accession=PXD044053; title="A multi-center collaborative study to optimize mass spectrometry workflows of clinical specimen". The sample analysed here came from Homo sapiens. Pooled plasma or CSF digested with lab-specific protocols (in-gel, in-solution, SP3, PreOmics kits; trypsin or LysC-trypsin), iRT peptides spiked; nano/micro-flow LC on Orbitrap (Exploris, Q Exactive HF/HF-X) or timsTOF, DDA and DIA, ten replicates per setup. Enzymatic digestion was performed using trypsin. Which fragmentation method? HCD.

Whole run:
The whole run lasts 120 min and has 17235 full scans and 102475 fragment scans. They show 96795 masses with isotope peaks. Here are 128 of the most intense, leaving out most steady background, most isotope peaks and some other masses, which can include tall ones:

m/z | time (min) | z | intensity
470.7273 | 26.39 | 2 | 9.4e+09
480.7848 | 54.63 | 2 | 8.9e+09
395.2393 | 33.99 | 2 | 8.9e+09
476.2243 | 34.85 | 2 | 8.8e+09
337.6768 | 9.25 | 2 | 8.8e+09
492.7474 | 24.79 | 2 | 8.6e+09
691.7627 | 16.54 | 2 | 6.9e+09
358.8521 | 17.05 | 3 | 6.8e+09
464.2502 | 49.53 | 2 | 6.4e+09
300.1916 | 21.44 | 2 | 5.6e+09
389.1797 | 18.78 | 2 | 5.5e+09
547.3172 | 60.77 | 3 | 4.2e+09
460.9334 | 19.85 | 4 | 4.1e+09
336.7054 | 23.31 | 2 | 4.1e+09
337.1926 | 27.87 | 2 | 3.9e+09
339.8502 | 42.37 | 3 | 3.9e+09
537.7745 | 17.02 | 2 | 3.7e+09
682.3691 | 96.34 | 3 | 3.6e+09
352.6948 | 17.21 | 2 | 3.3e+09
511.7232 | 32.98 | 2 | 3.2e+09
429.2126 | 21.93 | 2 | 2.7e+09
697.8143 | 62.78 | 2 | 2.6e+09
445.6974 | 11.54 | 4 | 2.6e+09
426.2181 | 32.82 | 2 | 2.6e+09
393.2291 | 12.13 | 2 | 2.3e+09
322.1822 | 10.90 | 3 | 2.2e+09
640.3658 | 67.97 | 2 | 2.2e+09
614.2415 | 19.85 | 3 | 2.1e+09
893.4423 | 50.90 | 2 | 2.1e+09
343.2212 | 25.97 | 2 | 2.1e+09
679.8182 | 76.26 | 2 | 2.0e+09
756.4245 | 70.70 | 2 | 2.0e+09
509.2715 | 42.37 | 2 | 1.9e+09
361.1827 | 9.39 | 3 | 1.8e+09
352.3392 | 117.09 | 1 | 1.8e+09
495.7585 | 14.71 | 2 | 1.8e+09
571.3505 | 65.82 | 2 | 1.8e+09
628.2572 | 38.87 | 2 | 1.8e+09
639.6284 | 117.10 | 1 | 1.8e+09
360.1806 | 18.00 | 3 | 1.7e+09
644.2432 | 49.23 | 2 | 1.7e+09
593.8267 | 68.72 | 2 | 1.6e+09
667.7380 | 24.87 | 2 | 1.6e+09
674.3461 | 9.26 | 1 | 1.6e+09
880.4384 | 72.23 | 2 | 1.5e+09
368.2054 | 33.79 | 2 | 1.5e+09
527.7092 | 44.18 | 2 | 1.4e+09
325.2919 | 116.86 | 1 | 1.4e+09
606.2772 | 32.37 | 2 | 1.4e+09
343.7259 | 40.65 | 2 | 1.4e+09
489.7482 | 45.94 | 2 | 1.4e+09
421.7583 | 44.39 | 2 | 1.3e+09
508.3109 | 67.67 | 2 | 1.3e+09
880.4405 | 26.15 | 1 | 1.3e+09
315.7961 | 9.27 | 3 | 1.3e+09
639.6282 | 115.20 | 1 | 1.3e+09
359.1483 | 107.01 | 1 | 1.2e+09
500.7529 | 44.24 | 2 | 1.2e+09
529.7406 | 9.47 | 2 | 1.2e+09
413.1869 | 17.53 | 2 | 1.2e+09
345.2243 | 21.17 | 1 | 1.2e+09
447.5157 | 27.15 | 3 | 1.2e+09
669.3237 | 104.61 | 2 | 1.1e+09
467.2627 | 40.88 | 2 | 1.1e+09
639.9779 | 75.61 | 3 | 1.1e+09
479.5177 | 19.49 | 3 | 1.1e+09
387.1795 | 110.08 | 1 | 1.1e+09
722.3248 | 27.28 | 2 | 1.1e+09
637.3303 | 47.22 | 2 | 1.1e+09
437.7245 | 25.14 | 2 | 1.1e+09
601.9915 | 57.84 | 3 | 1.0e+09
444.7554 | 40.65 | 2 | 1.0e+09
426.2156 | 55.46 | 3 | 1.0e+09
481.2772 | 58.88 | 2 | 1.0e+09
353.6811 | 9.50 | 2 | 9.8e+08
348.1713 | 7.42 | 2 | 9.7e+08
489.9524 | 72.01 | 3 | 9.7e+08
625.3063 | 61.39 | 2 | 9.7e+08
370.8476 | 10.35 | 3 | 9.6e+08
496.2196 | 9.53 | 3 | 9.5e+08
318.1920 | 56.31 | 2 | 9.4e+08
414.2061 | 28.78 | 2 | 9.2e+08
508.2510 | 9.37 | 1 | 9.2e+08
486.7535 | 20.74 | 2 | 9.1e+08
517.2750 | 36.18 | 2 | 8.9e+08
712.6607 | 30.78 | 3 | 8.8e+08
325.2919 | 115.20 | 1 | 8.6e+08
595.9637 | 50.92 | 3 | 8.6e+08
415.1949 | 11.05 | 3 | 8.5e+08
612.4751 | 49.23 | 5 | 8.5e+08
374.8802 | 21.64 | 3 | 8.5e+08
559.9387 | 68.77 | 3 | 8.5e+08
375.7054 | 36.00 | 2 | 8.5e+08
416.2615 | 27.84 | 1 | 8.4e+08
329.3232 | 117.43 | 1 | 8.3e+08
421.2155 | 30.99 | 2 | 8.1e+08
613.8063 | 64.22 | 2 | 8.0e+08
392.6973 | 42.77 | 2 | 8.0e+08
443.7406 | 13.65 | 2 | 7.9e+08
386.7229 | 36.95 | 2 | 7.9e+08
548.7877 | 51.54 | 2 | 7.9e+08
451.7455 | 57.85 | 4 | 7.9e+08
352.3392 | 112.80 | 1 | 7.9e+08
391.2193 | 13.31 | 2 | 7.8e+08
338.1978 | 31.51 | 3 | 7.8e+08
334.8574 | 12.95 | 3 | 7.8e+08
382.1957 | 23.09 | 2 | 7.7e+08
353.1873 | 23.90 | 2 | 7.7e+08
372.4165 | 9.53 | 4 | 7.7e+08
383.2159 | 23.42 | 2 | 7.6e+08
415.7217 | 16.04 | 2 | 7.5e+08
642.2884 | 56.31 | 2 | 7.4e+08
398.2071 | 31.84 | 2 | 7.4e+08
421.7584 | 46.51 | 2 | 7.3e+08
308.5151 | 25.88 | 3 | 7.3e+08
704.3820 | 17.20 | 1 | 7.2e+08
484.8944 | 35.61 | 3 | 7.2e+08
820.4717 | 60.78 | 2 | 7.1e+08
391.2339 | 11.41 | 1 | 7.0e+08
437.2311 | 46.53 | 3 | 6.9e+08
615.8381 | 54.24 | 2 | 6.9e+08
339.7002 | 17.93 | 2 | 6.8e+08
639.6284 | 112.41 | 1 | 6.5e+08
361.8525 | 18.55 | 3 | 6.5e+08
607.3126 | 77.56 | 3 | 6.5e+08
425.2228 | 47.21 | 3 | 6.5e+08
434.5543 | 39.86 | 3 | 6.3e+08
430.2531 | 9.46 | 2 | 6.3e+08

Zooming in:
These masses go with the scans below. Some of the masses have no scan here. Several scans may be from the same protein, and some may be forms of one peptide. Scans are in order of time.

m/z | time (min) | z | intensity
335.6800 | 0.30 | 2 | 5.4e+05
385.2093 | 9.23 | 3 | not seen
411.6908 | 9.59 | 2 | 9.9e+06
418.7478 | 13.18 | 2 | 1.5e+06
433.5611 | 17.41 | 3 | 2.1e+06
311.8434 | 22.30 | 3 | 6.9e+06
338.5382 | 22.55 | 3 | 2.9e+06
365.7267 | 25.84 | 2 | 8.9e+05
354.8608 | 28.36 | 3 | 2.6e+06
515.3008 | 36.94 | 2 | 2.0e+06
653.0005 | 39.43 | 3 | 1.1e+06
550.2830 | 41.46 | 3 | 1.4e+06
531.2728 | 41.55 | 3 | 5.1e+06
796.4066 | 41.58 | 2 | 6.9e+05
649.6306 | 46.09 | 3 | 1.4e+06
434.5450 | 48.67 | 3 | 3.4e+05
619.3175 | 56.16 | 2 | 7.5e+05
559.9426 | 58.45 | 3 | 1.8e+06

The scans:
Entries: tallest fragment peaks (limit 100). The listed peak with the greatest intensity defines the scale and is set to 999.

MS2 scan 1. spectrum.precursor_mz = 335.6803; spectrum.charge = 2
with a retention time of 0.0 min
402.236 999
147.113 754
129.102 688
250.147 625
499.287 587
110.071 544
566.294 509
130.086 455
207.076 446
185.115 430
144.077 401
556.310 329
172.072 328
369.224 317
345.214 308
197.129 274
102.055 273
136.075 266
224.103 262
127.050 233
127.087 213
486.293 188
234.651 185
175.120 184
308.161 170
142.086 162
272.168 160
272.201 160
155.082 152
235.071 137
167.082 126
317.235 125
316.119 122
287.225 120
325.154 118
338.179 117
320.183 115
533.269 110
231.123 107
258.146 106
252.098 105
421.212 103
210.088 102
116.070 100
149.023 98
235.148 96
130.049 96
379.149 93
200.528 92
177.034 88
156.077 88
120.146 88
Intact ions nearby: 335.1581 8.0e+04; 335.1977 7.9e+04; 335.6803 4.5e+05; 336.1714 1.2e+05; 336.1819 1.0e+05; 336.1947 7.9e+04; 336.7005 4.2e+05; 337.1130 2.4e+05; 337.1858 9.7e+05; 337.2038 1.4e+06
Proposed peptide: NGPGPTK [95%]
Annotated peaks:
- y4, 402.236
- y1, 147.113
- y1-H2O, 129.102
- y5²⁺, 250.147
- y5, 499.287
- y1-NH3, 130.086
- a2, 144.077
- y6, 556.310
- b2, 172.072
- y3, 345.214
- b3-NH3, 252.098

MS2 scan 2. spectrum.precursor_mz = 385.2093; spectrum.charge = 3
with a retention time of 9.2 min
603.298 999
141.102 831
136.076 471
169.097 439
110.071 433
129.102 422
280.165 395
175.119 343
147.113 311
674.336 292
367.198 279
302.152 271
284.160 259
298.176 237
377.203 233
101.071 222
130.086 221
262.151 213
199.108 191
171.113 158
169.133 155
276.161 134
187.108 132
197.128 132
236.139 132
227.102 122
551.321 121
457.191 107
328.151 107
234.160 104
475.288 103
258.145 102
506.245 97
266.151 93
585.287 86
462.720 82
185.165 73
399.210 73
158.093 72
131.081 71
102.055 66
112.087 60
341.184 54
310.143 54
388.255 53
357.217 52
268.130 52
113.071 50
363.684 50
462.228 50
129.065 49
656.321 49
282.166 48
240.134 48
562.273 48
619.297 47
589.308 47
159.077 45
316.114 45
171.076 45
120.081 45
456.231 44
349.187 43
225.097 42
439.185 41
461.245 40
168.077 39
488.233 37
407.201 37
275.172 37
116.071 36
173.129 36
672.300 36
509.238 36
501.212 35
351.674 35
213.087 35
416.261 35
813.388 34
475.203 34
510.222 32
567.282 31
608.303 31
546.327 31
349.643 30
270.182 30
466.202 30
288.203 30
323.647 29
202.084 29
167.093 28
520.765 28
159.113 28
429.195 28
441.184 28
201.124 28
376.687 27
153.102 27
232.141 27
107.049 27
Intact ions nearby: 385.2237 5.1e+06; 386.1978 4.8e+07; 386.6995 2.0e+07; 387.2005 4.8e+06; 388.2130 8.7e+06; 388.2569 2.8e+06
Proposed peptide: IVQSHQQTGR [90%]
Annotated peaks:
- imm. H, 110.071
- y1, 175.119
- imm. Q, 101.071
- y8-NH3²⁺, 462.720
- a2, 185.165
- y1-NH3, 158.093
- imm. R-NH3, 112.087
- y6²⁺, 363.684
- y8-H2O²⁺, 462.228
- y5, 589.308
- y4, 461.245
- y7²⁺, 407.201
- y7, 813.388
- y9²⁺, 520.765
- y2, 232.141

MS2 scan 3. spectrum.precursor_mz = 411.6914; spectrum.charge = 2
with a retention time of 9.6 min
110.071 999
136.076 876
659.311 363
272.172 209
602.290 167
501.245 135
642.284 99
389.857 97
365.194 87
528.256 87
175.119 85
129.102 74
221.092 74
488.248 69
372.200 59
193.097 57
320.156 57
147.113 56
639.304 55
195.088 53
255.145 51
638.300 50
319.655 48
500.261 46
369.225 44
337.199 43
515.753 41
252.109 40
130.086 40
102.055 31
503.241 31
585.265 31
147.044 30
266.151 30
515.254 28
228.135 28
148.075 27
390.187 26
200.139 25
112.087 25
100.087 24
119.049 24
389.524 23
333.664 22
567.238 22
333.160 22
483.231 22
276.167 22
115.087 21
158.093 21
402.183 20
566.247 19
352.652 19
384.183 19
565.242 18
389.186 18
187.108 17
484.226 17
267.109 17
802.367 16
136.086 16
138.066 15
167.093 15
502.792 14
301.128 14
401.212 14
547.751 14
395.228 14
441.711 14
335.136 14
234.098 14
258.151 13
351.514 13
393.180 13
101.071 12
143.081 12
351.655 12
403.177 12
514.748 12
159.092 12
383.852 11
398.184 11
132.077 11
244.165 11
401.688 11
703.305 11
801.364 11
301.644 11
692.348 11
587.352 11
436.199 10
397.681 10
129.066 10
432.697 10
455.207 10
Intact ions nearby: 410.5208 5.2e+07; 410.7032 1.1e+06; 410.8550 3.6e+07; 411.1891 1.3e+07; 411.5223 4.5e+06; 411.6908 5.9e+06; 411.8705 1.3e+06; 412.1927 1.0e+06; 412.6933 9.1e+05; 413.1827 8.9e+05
Proposed peptide: YGNSEPR [99%]
Annotated peaks:
- imm. Y, 136.076
- y6, 659.311
- y2, 272.172
- y5, 602.290
- y6-NH3, 642.284
- y1, 175.119
- b2, 221.092
- y4, 488.248
- a2, 193.097
- y2-NH3, 255.145
- imm. E, 102.055
- y5-NH3, 585.265
- imm. R-NH3, 112.087
- y1-NH3, 158.093
- y3, 401.212
- b3, 335.136
- p-NH3²⁺, 403.177
Probably mixed in: HGGLYHENM(+15.99)R (3+, m/z 410.52): b2 195.088, b3 252.109, b4 365.194, y3 436.199, b5 528.256, y4 565.242

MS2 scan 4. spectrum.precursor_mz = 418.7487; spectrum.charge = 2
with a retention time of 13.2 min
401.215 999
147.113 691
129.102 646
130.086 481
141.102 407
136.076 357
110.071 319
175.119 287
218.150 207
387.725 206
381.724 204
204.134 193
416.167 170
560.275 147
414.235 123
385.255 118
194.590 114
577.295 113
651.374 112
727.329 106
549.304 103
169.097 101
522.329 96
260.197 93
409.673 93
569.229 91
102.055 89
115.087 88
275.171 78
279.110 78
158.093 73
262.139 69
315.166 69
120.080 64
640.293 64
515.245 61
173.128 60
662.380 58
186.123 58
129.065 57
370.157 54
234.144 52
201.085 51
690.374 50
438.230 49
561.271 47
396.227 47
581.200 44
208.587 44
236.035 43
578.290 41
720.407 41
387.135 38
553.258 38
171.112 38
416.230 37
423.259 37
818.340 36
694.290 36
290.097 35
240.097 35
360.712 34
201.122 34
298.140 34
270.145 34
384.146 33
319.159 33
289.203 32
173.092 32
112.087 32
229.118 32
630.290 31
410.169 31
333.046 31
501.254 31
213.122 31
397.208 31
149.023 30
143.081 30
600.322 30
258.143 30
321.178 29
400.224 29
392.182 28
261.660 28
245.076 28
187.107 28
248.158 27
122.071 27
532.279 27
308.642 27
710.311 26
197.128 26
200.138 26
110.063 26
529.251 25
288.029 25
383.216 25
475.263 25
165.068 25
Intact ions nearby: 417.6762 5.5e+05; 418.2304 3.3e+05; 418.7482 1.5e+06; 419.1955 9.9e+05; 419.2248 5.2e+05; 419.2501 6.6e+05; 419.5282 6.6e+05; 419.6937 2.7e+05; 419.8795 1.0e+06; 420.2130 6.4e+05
Proposed peptide: KEGVYIK [95%]
Annotated peaks:
- y1, 147.113
- y1-H2O, 129.102
- y1-NH3, 130.086
- imm. Y, 136.076
- b5-NH3, 560.275
- b4, 414.235
- b5, 577.295
- a5, 549.304
- y4, 522.329
- y2, 260.197
- imm. E, 102.055
- b3, 315.166
- b6, 690.374
- b4-H2O, 396.227
- y3, 423.259
- b3-NH3, 298.140
- b4-NH3, 397.208
- b2, 258.143

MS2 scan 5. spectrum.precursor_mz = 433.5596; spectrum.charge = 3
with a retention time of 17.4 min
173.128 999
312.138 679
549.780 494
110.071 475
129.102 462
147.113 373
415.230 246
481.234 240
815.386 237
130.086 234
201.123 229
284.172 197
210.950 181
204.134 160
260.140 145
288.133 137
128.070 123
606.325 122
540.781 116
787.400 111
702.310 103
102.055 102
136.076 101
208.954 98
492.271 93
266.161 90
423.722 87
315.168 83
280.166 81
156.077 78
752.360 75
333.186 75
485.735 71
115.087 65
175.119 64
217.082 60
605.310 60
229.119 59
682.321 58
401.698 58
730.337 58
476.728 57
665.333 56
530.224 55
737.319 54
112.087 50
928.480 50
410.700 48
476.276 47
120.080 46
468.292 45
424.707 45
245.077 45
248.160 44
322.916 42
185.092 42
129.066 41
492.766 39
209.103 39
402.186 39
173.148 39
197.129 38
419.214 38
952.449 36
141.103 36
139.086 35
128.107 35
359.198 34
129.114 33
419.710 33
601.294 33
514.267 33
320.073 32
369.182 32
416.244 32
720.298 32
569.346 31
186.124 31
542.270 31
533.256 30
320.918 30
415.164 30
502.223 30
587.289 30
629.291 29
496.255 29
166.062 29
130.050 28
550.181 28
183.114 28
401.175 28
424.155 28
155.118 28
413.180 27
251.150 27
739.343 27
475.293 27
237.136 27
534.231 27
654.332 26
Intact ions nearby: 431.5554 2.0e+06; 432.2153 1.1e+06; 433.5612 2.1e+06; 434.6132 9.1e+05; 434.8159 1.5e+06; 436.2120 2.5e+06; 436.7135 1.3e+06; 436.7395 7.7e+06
Proposed peptide: SLDREETAIHK [90%]
Annotated peaks:
- a2, 173.128
- y9²⁺, 549.780
- imm. H, 110.071
- y1-H2O, 129.102
- y1, 147.113
- y1-NH3, 130.086
- b2, 201.123
- y2, 284.172
- y10²⁺, 606.325
- y9-H2O²⁺, 540.781
- imm. E, 102.055
- y8²⁺, 492.271
- y2-H2O, 266.161
- b6, 730.337
- internal DREE, 530.224
- imm. R-NH3, 112.087
- y4, 468.292
- imm. R, 129.114
- b5, 601.294
- y5, 569.346
- b2-H2O, 183.114
- internal DRE, 401.175

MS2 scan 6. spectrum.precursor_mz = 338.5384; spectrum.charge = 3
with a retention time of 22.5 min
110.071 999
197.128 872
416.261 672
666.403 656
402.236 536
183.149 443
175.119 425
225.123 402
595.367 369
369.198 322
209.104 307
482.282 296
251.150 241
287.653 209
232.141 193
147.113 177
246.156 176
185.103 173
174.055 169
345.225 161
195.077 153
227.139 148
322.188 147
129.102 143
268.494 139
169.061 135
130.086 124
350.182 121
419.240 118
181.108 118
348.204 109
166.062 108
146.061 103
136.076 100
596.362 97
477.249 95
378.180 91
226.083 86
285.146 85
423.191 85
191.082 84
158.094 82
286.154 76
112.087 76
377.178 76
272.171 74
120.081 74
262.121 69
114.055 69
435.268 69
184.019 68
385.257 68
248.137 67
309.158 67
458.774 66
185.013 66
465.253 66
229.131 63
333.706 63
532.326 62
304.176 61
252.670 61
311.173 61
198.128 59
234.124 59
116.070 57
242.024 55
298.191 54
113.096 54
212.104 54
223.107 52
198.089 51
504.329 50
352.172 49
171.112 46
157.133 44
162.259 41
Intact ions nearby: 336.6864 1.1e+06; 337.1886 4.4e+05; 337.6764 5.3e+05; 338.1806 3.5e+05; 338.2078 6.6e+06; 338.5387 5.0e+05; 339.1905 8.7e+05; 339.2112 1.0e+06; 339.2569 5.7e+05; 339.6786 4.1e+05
Proposed peptide: PLHALLHGR [99%]
Annotated peaks:
- imm. H, 110.071
- y6, 666.403
- y7²⁺, 402.236
- a2, 183.149
- y1, 175.119
- y5, 595.367
- y3, 369.198
- internal HA, 209.104
- y4, 482.282
- internal LH, 251.150
- y2, 232.141
- y3²⁺, 185.103
- internal LHA, 322.188
- y7³⁺, 268.494
- b4, 419.240
- internal HA-CO, 181.108
- b3, 348.204
- y1-NH3, 158.094
- imm. R-NH3, 112.087
- y8²⁺, 458.774
- y4-NH3, 465.253
- y6²⁺, 333.706
- b5, 532.326
- y5²⁺, 298.191
- a5, 504.329
- y3-NH3, 352.172

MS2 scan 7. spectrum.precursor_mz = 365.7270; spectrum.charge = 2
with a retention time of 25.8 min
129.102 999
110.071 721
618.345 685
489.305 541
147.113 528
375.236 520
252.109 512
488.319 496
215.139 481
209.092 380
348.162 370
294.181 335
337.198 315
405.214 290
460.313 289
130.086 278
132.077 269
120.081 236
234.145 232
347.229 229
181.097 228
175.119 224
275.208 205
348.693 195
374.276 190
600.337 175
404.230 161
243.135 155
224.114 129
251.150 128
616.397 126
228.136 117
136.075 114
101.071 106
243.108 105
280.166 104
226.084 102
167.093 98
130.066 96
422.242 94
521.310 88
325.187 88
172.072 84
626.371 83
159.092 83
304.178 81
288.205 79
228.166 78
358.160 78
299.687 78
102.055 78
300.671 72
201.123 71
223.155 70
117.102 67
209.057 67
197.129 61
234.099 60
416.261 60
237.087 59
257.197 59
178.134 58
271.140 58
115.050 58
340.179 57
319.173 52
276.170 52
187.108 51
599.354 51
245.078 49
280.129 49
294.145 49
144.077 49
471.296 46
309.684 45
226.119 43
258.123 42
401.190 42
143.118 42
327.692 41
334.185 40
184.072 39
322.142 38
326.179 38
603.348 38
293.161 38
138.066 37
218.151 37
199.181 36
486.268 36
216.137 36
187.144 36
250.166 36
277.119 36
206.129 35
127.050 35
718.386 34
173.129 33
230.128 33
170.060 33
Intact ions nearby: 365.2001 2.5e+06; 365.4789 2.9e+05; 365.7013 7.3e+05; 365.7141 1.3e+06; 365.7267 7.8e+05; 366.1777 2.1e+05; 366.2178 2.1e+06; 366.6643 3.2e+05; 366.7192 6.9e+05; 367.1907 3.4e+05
Proposed peptide: NGVILSK [90%]
Annotated peaks:
- y1-H2O, 129.102
- y1, 147.113
- y4, 460.313
- y1-NH3, 130.086
- y2, 234.145
- y3, 347.229
- y6, 616.397
- b2, 172.072
- b3, 271.140
- a2, 144.077
- y2-H2O, 216.137

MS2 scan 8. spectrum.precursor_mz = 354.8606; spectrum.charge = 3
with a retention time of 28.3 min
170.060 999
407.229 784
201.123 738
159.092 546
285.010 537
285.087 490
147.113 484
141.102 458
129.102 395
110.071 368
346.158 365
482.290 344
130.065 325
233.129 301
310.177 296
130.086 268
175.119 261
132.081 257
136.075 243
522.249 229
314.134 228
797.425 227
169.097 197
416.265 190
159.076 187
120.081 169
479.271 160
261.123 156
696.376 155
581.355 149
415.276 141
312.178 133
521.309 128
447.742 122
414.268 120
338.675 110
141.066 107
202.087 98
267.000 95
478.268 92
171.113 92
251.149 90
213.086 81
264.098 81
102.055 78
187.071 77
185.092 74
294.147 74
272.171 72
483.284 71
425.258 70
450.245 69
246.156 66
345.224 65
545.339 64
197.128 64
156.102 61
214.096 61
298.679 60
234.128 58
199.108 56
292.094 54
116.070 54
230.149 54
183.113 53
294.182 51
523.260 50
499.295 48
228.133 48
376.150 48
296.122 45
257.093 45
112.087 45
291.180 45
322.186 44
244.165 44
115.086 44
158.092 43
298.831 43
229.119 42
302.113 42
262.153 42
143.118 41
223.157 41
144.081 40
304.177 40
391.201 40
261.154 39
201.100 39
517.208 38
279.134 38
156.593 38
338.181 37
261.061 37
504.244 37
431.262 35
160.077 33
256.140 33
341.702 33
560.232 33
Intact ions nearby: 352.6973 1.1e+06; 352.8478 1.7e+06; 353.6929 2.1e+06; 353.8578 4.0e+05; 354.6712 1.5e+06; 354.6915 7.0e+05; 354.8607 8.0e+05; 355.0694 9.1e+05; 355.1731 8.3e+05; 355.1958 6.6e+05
Proposed peptide: PAPTDVGLHR [99%]
Annotated peaks:
- a2, 141.102
- imm. H, 110.071
- y4, 482.290
- y4-NH3²⁺, 233.129
- y1, 175.119
- y7, 797.425
- b2, 169.097
- y6, 696.376
- y5, 581.355
- y2, 312.178
- y8²⁺, 447.742
- y3, 425.258
- imm. R-NH3, 112.087
- y5²⁺, 291.180
- y1-NH3, 158.092
- y8³⁺, 298.831
- y2²⁺, 156.593

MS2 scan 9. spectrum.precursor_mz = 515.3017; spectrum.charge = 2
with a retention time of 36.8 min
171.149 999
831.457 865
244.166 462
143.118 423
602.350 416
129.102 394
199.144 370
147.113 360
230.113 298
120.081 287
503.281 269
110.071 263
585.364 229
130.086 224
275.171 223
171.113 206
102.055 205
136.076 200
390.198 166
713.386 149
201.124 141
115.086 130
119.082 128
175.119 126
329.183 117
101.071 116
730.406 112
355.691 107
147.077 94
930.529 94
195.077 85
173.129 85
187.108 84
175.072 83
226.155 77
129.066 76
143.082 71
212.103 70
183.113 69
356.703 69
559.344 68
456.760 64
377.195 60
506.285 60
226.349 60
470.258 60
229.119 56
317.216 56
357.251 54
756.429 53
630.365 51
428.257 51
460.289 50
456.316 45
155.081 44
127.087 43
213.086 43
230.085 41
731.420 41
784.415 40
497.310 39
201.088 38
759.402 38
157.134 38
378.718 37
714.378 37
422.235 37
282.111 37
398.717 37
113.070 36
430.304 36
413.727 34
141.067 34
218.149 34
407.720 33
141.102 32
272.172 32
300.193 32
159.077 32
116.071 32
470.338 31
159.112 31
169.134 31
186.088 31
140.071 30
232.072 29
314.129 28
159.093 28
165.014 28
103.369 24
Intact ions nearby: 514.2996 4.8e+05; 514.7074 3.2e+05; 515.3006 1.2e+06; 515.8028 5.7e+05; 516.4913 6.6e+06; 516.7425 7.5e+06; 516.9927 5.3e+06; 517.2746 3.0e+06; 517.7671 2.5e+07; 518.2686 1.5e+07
Proposed peptide: VVTQVIN(+0.98)GAK [99%]
Annotated peaks:
- a2, 171.149
- y8, 831.457
- y6, 602.350
- y1-H2O, 129.102
- b2, 199.144
- y1, 147.113
- internal TQ, 230.113
- y5, 503.281
- y1-NH3, 130.086
- y3, 275.171
- y4, 390.198
- y7-NH3, 713.386
- y2-NH3, 201.124
- internal VTQ, 329.183
- imm. Q, 101.071
- y7, 730.406
- y9, 930.529
- internal GA, 129.066
- internal TQ-H2O, 212.103
- y9-H2O²⁺, 456.760
- internal IN(+0.98), 229.119
- b4, 428.257
- y2, 218.149
- y8-NH3²⁺, 407.720
- b3, 300.193

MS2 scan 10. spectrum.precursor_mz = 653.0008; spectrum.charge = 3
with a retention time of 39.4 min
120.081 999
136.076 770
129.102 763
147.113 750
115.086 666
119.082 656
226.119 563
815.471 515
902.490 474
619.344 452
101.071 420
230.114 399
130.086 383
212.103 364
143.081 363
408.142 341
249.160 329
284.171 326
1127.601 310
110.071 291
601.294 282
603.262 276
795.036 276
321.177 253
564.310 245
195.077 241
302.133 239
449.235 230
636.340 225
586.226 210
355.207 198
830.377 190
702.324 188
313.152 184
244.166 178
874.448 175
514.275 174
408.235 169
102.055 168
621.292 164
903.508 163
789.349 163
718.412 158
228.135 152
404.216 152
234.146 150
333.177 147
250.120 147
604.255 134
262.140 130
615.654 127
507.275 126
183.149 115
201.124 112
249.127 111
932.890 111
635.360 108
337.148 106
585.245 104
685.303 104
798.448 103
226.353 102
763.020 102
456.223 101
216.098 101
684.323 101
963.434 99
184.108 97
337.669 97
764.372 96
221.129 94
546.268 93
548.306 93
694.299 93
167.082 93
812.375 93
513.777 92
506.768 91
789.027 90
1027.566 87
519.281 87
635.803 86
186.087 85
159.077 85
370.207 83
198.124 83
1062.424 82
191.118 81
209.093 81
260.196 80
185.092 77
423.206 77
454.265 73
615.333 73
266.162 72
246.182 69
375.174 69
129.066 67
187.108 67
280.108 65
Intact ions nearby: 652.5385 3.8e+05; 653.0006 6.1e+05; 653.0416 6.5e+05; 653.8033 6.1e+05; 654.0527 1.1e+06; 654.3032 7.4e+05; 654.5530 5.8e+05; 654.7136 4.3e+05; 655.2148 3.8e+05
Proposed peptide: QAQQM(+15.99)VQPQSPVAVSQSK [99%]
Annotated peaks:
- y1-H2O, 129.102
- y1, 147.113
- y8, 815.471
- y9, 902.490
- y6, 619.344
- a1, 101.071
- y1-NH3, 130.086
- y11, 1127.601
- b5, 603.262
- y11²⁺, 564.310
- y4, 449.235
- b5-NH3, 586.226
- b7, 830.377
- b6, 702.324
- internal PQS, 313.152
- y8²⁺, 408.235
- y7, 718.412
- y2, 234.146
- y10-NH3²⁺, 507.275
- b5-H2O, 585.245
- b6-NH3, 685.303
- y8-NH3, 798.448
- b4, 456.223
- b6-H2O, 684.323
- y5, 548.306
- b7-H2O, 812.375
- y10-H2O²⁺, 506.768
- internal PVAVS, 454.265
- internal QM(+15.99)V, 375.174

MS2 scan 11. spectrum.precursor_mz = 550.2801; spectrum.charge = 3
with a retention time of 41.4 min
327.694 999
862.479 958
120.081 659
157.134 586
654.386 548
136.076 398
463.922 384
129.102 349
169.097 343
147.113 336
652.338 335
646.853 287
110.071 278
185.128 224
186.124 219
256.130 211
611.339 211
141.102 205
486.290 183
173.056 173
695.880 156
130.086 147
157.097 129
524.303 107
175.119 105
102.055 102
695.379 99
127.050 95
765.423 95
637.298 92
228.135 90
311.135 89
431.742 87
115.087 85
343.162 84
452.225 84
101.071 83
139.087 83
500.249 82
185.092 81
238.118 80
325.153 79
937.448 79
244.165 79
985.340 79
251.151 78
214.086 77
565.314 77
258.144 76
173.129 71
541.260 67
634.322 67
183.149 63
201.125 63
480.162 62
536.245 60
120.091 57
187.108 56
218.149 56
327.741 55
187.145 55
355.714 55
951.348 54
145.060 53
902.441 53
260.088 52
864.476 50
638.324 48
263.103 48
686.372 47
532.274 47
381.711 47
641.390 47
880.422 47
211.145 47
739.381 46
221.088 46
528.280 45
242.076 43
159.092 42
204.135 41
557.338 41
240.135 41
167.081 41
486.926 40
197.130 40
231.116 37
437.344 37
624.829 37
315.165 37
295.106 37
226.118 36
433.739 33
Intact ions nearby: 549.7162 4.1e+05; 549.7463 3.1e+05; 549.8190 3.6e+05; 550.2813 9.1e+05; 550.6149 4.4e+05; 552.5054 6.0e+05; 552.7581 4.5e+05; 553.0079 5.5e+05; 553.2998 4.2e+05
Proposed peptide: GDSPASSK(+57.02)PISINYR [90%]
Annotated peaks:
- y7, 862.479
- imm. Y, 136.076
- y12³⁺, 463.922
- y5, 652.338
- y11²⁺, 646.853
- internal SPA, 256.130
- y10²⁺, 611.339
- b2, 173.056
- y12²⁺ isotope, 695.880
- y8²⁺, 524.303
- y1, 175.119
- y12²⁺, 695.379
- y6, 765.423
- y7²⁺, 431.742
- internal SPAS, 343.162
- y3, 452.225
- internal SPA-H2O, 238.118
- y4, 565.314
- a2, 145.060
- b3, 260.088
- y12-H2O²⁺, 686.372
- internal PASSK(+57.02), 528.280
- b3-H2O, 242.076
- internal SIN, 315.165

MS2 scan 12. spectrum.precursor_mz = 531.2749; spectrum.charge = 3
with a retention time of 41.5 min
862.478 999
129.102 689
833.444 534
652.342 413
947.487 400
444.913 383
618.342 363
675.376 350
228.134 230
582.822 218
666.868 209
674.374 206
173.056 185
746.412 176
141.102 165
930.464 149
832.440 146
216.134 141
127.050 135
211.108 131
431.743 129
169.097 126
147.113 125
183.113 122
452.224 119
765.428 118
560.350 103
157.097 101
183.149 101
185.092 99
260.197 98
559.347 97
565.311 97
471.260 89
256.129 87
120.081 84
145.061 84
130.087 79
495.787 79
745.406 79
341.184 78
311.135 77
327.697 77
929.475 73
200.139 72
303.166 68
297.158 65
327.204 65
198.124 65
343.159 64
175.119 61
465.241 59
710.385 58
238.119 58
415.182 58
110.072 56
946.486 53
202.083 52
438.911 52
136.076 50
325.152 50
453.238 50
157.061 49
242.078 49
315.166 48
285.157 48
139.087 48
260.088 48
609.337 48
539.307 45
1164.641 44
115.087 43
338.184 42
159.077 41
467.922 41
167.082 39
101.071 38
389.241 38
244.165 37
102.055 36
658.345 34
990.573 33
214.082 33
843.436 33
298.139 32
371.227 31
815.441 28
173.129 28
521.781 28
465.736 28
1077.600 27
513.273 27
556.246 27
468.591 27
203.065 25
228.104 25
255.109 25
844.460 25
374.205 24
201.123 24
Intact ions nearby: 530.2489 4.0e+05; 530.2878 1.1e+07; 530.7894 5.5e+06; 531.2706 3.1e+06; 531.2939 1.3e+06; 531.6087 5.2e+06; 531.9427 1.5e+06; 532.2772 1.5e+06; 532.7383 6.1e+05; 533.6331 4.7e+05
Relative to scan 11, this peptide measures about 57.02 Da lighter. The peaks in common include scan 11's b3, y1, y3, y4, y5, y6, y7 and y7²⁺. Shifted by that mass, divided by the ion's charge: that scan's y8²⁺ to 495.787, y10²⁺ to 582.822, y11²⁺ to 618.342, y12²⁺ to 666.868, y12³⁺ to 444.913.
Proposed peptide: GDSPASSKPISINYR [99%]
Annotated peaks:
- y7, 862.478
- y5, 652.342
- y12³⁺, 444.913
- y11²⁺, 618.342
- y10²⁺, 582.822
- y12²⁺, 666.868
- b2, 173.056
- y7²⁺, 431.743
- y3, 452.224
- y6, 765.428
- y4, 565.311
- internal PASSK, 471.260
- internal SPA, 256.129
- a2, 145.061
- y8²⁺, 495.787
- internal SSK, 303.166
- internal SIN-H2O, 297.158
- internal SPAS, 343.159
- y1, 175.119
- y13²⁺, 710.385
- internal SPA-H2O, 238.119
- imm. Y, 136.076
- b3-H2O, 242.078
- internal SIN, 315.166
- internal SSK-H2O, 285.157
- b3, 260.088
- y11-H2O²⁺, 609.337
- y9²⁺, 539.307
- y10, 1164.641
- y2, 338.184
- y8, 990.573
- y9, 1077.600
- internal ASSK, 374.205

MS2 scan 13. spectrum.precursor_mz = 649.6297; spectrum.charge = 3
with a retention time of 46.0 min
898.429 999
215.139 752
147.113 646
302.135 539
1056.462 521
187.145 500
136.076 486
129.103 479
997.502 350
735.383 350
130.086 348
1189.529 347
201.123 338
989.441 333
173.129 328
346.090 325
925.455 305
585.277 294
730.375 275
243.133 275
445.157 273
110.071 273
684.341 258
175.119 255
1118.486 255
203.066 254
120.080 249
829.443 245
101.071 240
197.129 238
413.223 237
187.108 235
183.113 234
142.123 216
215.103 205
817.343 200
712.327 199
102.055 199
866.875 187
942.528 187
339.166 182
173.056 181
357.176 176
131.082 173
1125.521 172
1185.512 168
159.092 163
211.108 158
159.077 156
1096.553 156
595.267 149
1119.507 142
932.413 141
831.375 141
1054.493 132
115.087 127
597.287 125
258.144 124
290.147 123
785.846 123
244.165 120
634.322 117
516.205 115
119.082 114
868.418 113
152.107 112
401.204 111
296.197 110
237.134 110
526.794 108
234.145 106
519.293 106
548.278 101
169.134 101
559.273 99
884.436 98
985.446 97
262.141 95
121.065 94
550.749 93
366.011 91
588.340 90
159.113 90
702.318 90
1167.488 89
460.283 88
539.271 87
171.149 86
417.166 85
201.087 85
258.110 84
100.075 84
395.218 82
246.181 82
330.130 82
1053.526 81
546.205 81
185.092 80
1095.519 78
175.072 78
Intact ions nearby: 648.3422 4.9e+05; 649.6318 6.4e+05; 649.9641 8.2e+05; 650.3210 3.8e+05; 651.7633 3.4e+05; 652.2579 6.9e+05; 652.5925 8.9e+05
Proposed peptide: LTVDDDVAEGTM(+15.99)VGDHTR [99%]
Annotated peaks:
- b2, 215.139
- a2, 187.145
- y11, 1189.529
- y9, 989.441
- internal DDD, 346.090
- y5, 585.277
- internal VDDD, 445.157
- imm. H, 110.071
- y6, 684.341
- y1, 175.119
- y10, 1118.486
- b2-H2O, 197.129
- y3, 413.223
- y15²⁺, 817.343
- imm. E, 102.055
- y16²⁺, 866.875
- internal VAEG, 357.176
- y11-CH4SO, 1125.521
- y11²⁺, 595.267
- y8, 932.413
- y7, 831.375
- y10-CH4SO, 1054.493
- b3-H2O, 296.197
- y10-H2O²⁺, 550.749
- y13²⁺, 702.318
- internal AEG, 258.110
- y3-H2O, 395.218
- internal VDD, 330.130

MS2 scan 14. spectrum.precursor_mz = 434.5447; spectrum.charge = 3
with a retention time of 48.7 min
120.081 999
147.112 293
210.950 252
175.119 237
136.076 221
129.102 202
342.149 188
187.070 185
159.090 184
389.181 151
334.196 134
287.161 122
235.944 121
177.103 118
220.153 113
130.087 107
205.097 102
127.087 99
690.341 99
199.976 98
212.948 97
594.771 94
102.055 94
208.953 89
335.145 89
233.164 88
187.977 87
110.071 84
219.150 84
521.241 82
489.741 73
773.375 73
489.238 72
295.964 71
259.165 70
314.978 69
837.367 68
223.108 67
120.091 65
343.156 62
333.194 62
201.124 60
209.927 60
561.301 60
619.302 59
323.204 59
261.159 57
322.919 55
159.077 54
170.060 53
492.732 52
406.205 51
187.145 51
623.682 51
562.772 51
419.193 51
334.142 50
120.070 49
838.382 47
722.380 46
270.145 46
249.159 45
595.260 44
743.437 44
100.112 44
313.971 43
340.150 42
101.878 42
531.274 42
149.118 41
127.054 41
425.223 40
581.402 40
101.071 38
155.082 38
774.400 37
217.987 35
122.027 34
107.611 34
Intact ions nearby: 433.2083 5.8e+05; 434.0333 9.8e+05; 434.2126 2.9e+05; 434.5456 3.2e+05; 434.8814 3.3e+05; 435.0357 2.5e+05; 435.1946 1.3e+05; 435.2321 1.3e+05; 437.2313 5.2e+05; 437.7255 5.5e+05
Proposed peptide: IFGFM(+15.99)EEERK [99%]
Annotated peaks:
- imm. F, 120.081
- y1, 147.112
- y1-H2O, 129.102
- y1-NH3, 130.087
- y5, 690.341
- y9²⁺, 594.771
- imm. E, 102.055
- a2, 233.164
- y8²⁺, 521.241
- y8-CH4SO²⁺ isotope, 489.741
- y6-CH4SO, 773.375
- y8-CH4SO²⁺, 489.238
- y6, 837.367
- y4, 561.301
- b2, 261.159
- y7²⁺, 492.732
- y9-CH4SO²⁺, 562.772
- y6²⁺, 419.193

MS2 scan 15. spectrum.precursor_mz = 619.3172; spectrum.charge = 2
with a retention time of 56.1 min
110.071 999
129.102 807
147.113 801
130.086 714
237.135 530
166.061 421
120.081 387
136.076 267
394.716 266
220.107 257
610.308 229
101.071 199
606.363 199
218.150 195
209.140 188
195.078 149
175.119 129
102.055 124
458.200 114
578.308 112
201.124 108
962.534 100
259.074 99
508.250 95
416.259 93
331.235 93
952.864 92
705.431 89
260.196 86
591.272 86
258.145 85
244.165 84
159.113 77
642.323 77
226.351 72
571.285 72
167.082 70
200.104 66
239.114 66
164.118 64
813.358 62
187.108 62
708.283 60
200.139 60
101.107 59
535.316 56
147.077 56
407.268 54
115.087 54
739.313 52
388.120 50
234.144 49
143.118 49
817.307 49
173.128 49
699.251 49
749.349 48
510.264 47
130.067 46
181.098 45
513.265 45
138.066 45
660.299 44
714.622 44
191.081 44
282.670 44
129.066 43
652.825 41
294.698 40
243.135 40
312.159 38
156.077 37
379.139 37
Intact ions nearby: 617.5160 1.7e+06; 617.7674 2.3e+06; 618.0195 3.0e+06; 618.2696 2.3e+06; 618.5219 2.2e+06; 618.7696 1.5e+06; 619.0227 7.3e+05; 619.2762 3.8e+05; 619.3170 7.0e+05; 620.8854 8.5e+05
Proposed peptide: QM(+15.99)EQVAQFLK [95%]
Annotated peaks:
- y1-H2O, 129.102
- y1, 147.113
- y1-NH3, 130.086
- imm. F, 120.081
- p-H2O²⁺, 610.308
- a1, 101.071
- y5, 606.363
- imm. E, 102.055
- y8, 962.534
- b2-NH3, 259.074
- y6, 705.431
- y2, 260.196
- b7-H2O, 813.358
- imm. K, 101.107
- y3, 407.268
- b3-NH3, 388.120

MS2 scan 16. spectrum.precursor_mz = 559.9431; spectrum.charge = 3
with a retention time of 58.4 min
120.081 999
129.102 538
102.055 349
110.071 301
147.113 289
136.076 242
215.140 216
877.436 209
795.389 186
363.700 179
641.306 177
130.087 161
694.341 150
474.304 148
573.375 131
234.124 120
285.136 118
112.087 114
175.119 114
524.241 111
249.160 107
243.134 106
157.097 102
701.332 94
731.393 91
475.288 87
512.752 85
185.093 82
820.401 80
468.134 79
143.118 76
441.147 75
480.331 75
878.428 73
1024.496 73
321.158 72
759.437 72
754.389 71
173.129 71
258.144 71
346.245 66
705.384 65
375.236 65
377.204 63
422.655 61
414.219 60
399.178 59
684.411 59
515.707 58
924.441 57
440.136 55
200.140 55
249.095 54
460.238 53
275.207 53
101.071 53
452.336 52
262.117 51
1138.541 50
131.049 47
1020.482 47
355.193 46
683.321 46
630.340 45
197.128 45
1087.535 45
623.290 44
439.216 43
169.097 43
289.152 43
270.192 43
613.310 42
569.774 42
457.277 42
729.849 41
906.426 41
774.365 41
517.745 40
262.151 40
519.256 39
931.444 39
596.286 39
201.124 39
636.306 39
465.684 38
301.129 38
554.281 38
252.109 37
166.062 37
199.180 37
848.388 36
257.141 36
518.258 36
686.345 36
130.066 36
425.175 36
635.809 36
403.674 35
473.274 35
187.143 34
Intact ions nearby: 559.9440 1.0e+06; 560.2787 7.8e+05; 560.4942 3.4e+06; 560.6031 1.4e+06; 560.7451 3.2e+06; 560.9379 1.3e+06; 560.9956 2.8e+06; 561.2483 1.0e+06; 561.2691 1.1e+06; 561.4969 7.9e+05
Proposed peptide: LEFHNIETGIM(+15.99)TEK [99%]
Annotated peaks:
- imm. F, 120.081
- y1-H2O, 129.102
- imm. E, 102.055
- imm. H, 110.071
- y1, 147.113
- a2, 215.140
- y7, 795.389
- b5, 641.306
- y1-NH3, 130.087
- y6, 694.341
- y4, 524.241
- b2, 243.134
- y7-CH4SO, 731.393
- b5²⁺, 321.158
- b6, 754.389
- y2-H2O, 258.144
- y3, 377.204
- internal FHN, 399.178
- y8, 924.441
- y4-CH4SO, 460.238
- y9-NH3, 1020.482
- b5-H2O, 623.290
- a5, 613.310
- y8-H2O, 906.426
- y13-NH3²⁺, 774.365
- y9²⁺, 519.256
- y11-NH3²⁺, 636.306
- y2-NH3²⁺, 130.066
- y11-H2O²⁺, 635.809

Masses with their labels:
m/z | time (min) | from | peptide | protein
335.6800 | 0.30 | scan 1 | NGPGPTK | FN1
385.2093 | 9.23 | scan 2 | IVQSHQQTGR | C1QTNF3
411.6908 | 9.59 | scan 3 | YGNSEPR | NRXN3
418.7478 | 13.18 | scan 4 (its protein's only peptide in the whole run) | KEGVYIK | SGCA (rests on one peptide)
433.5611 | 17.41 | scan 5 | SLDREETAIHK | PCDH9
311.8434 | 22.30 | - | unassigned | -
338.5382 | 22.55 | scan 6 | PLHALLHGR | IGFBP5
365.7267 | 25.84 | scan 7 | NGVILSK | TAGLN
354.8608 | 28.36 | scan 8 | PAPTDVGLHR | PCDH9
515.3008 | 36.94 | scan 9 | VVTQVIN(+0.98)GAK | NRXN3
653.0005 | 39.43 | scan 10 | QAQQM(+15.99)VQPQSPVAVSQSK | FN1
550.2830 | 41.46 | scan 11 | GDSPASSK(+57.02)PISINYR | FN1
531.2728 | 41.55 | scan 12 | GDSPASSKPISINYR | FN1
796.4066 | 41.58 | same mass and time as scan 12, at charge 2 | GDSPASSKPISINYR | FN1
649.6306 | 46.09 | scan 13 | LTVDDDVAEGTM(+15.99)VGDHTR | NRXN3
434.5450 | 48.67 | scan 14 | IFGFM(+15.99)EEERK | MRC1
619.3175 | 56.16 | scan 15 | QM(+15.99)EQVAQFLK | TAGLN
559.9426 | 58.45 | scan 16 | LEFHNIETGIM(+15.99)TEK | NRXN3

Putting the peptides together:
- Scans 1, 10, 11 and 12: 3 peptides of Fibronectin (FN1, P02751). These scans cover residues 32-49, 1616-1630 and 1671-1677 of its 2477 residues.
- Scans 3, 9, 13 and 16: 4 peptides of Neurexin-3 (NRXN3, Q9Y4C0). These scans cover residues 181-187, 790-821 and 975-984 of its 1643 residues.
- Scans 5 and 8: 2 peptides of Protocadherin-9 (PCDH9, Q9HC56). These scans cover residues 317-327 and 741-750 of its 1237 residues.
- Scans 7 and 15: 2 peptides of Transgelin (TAGLN, Q01995). These scans cover residues 58-64 and 90-99 of its 201 residues.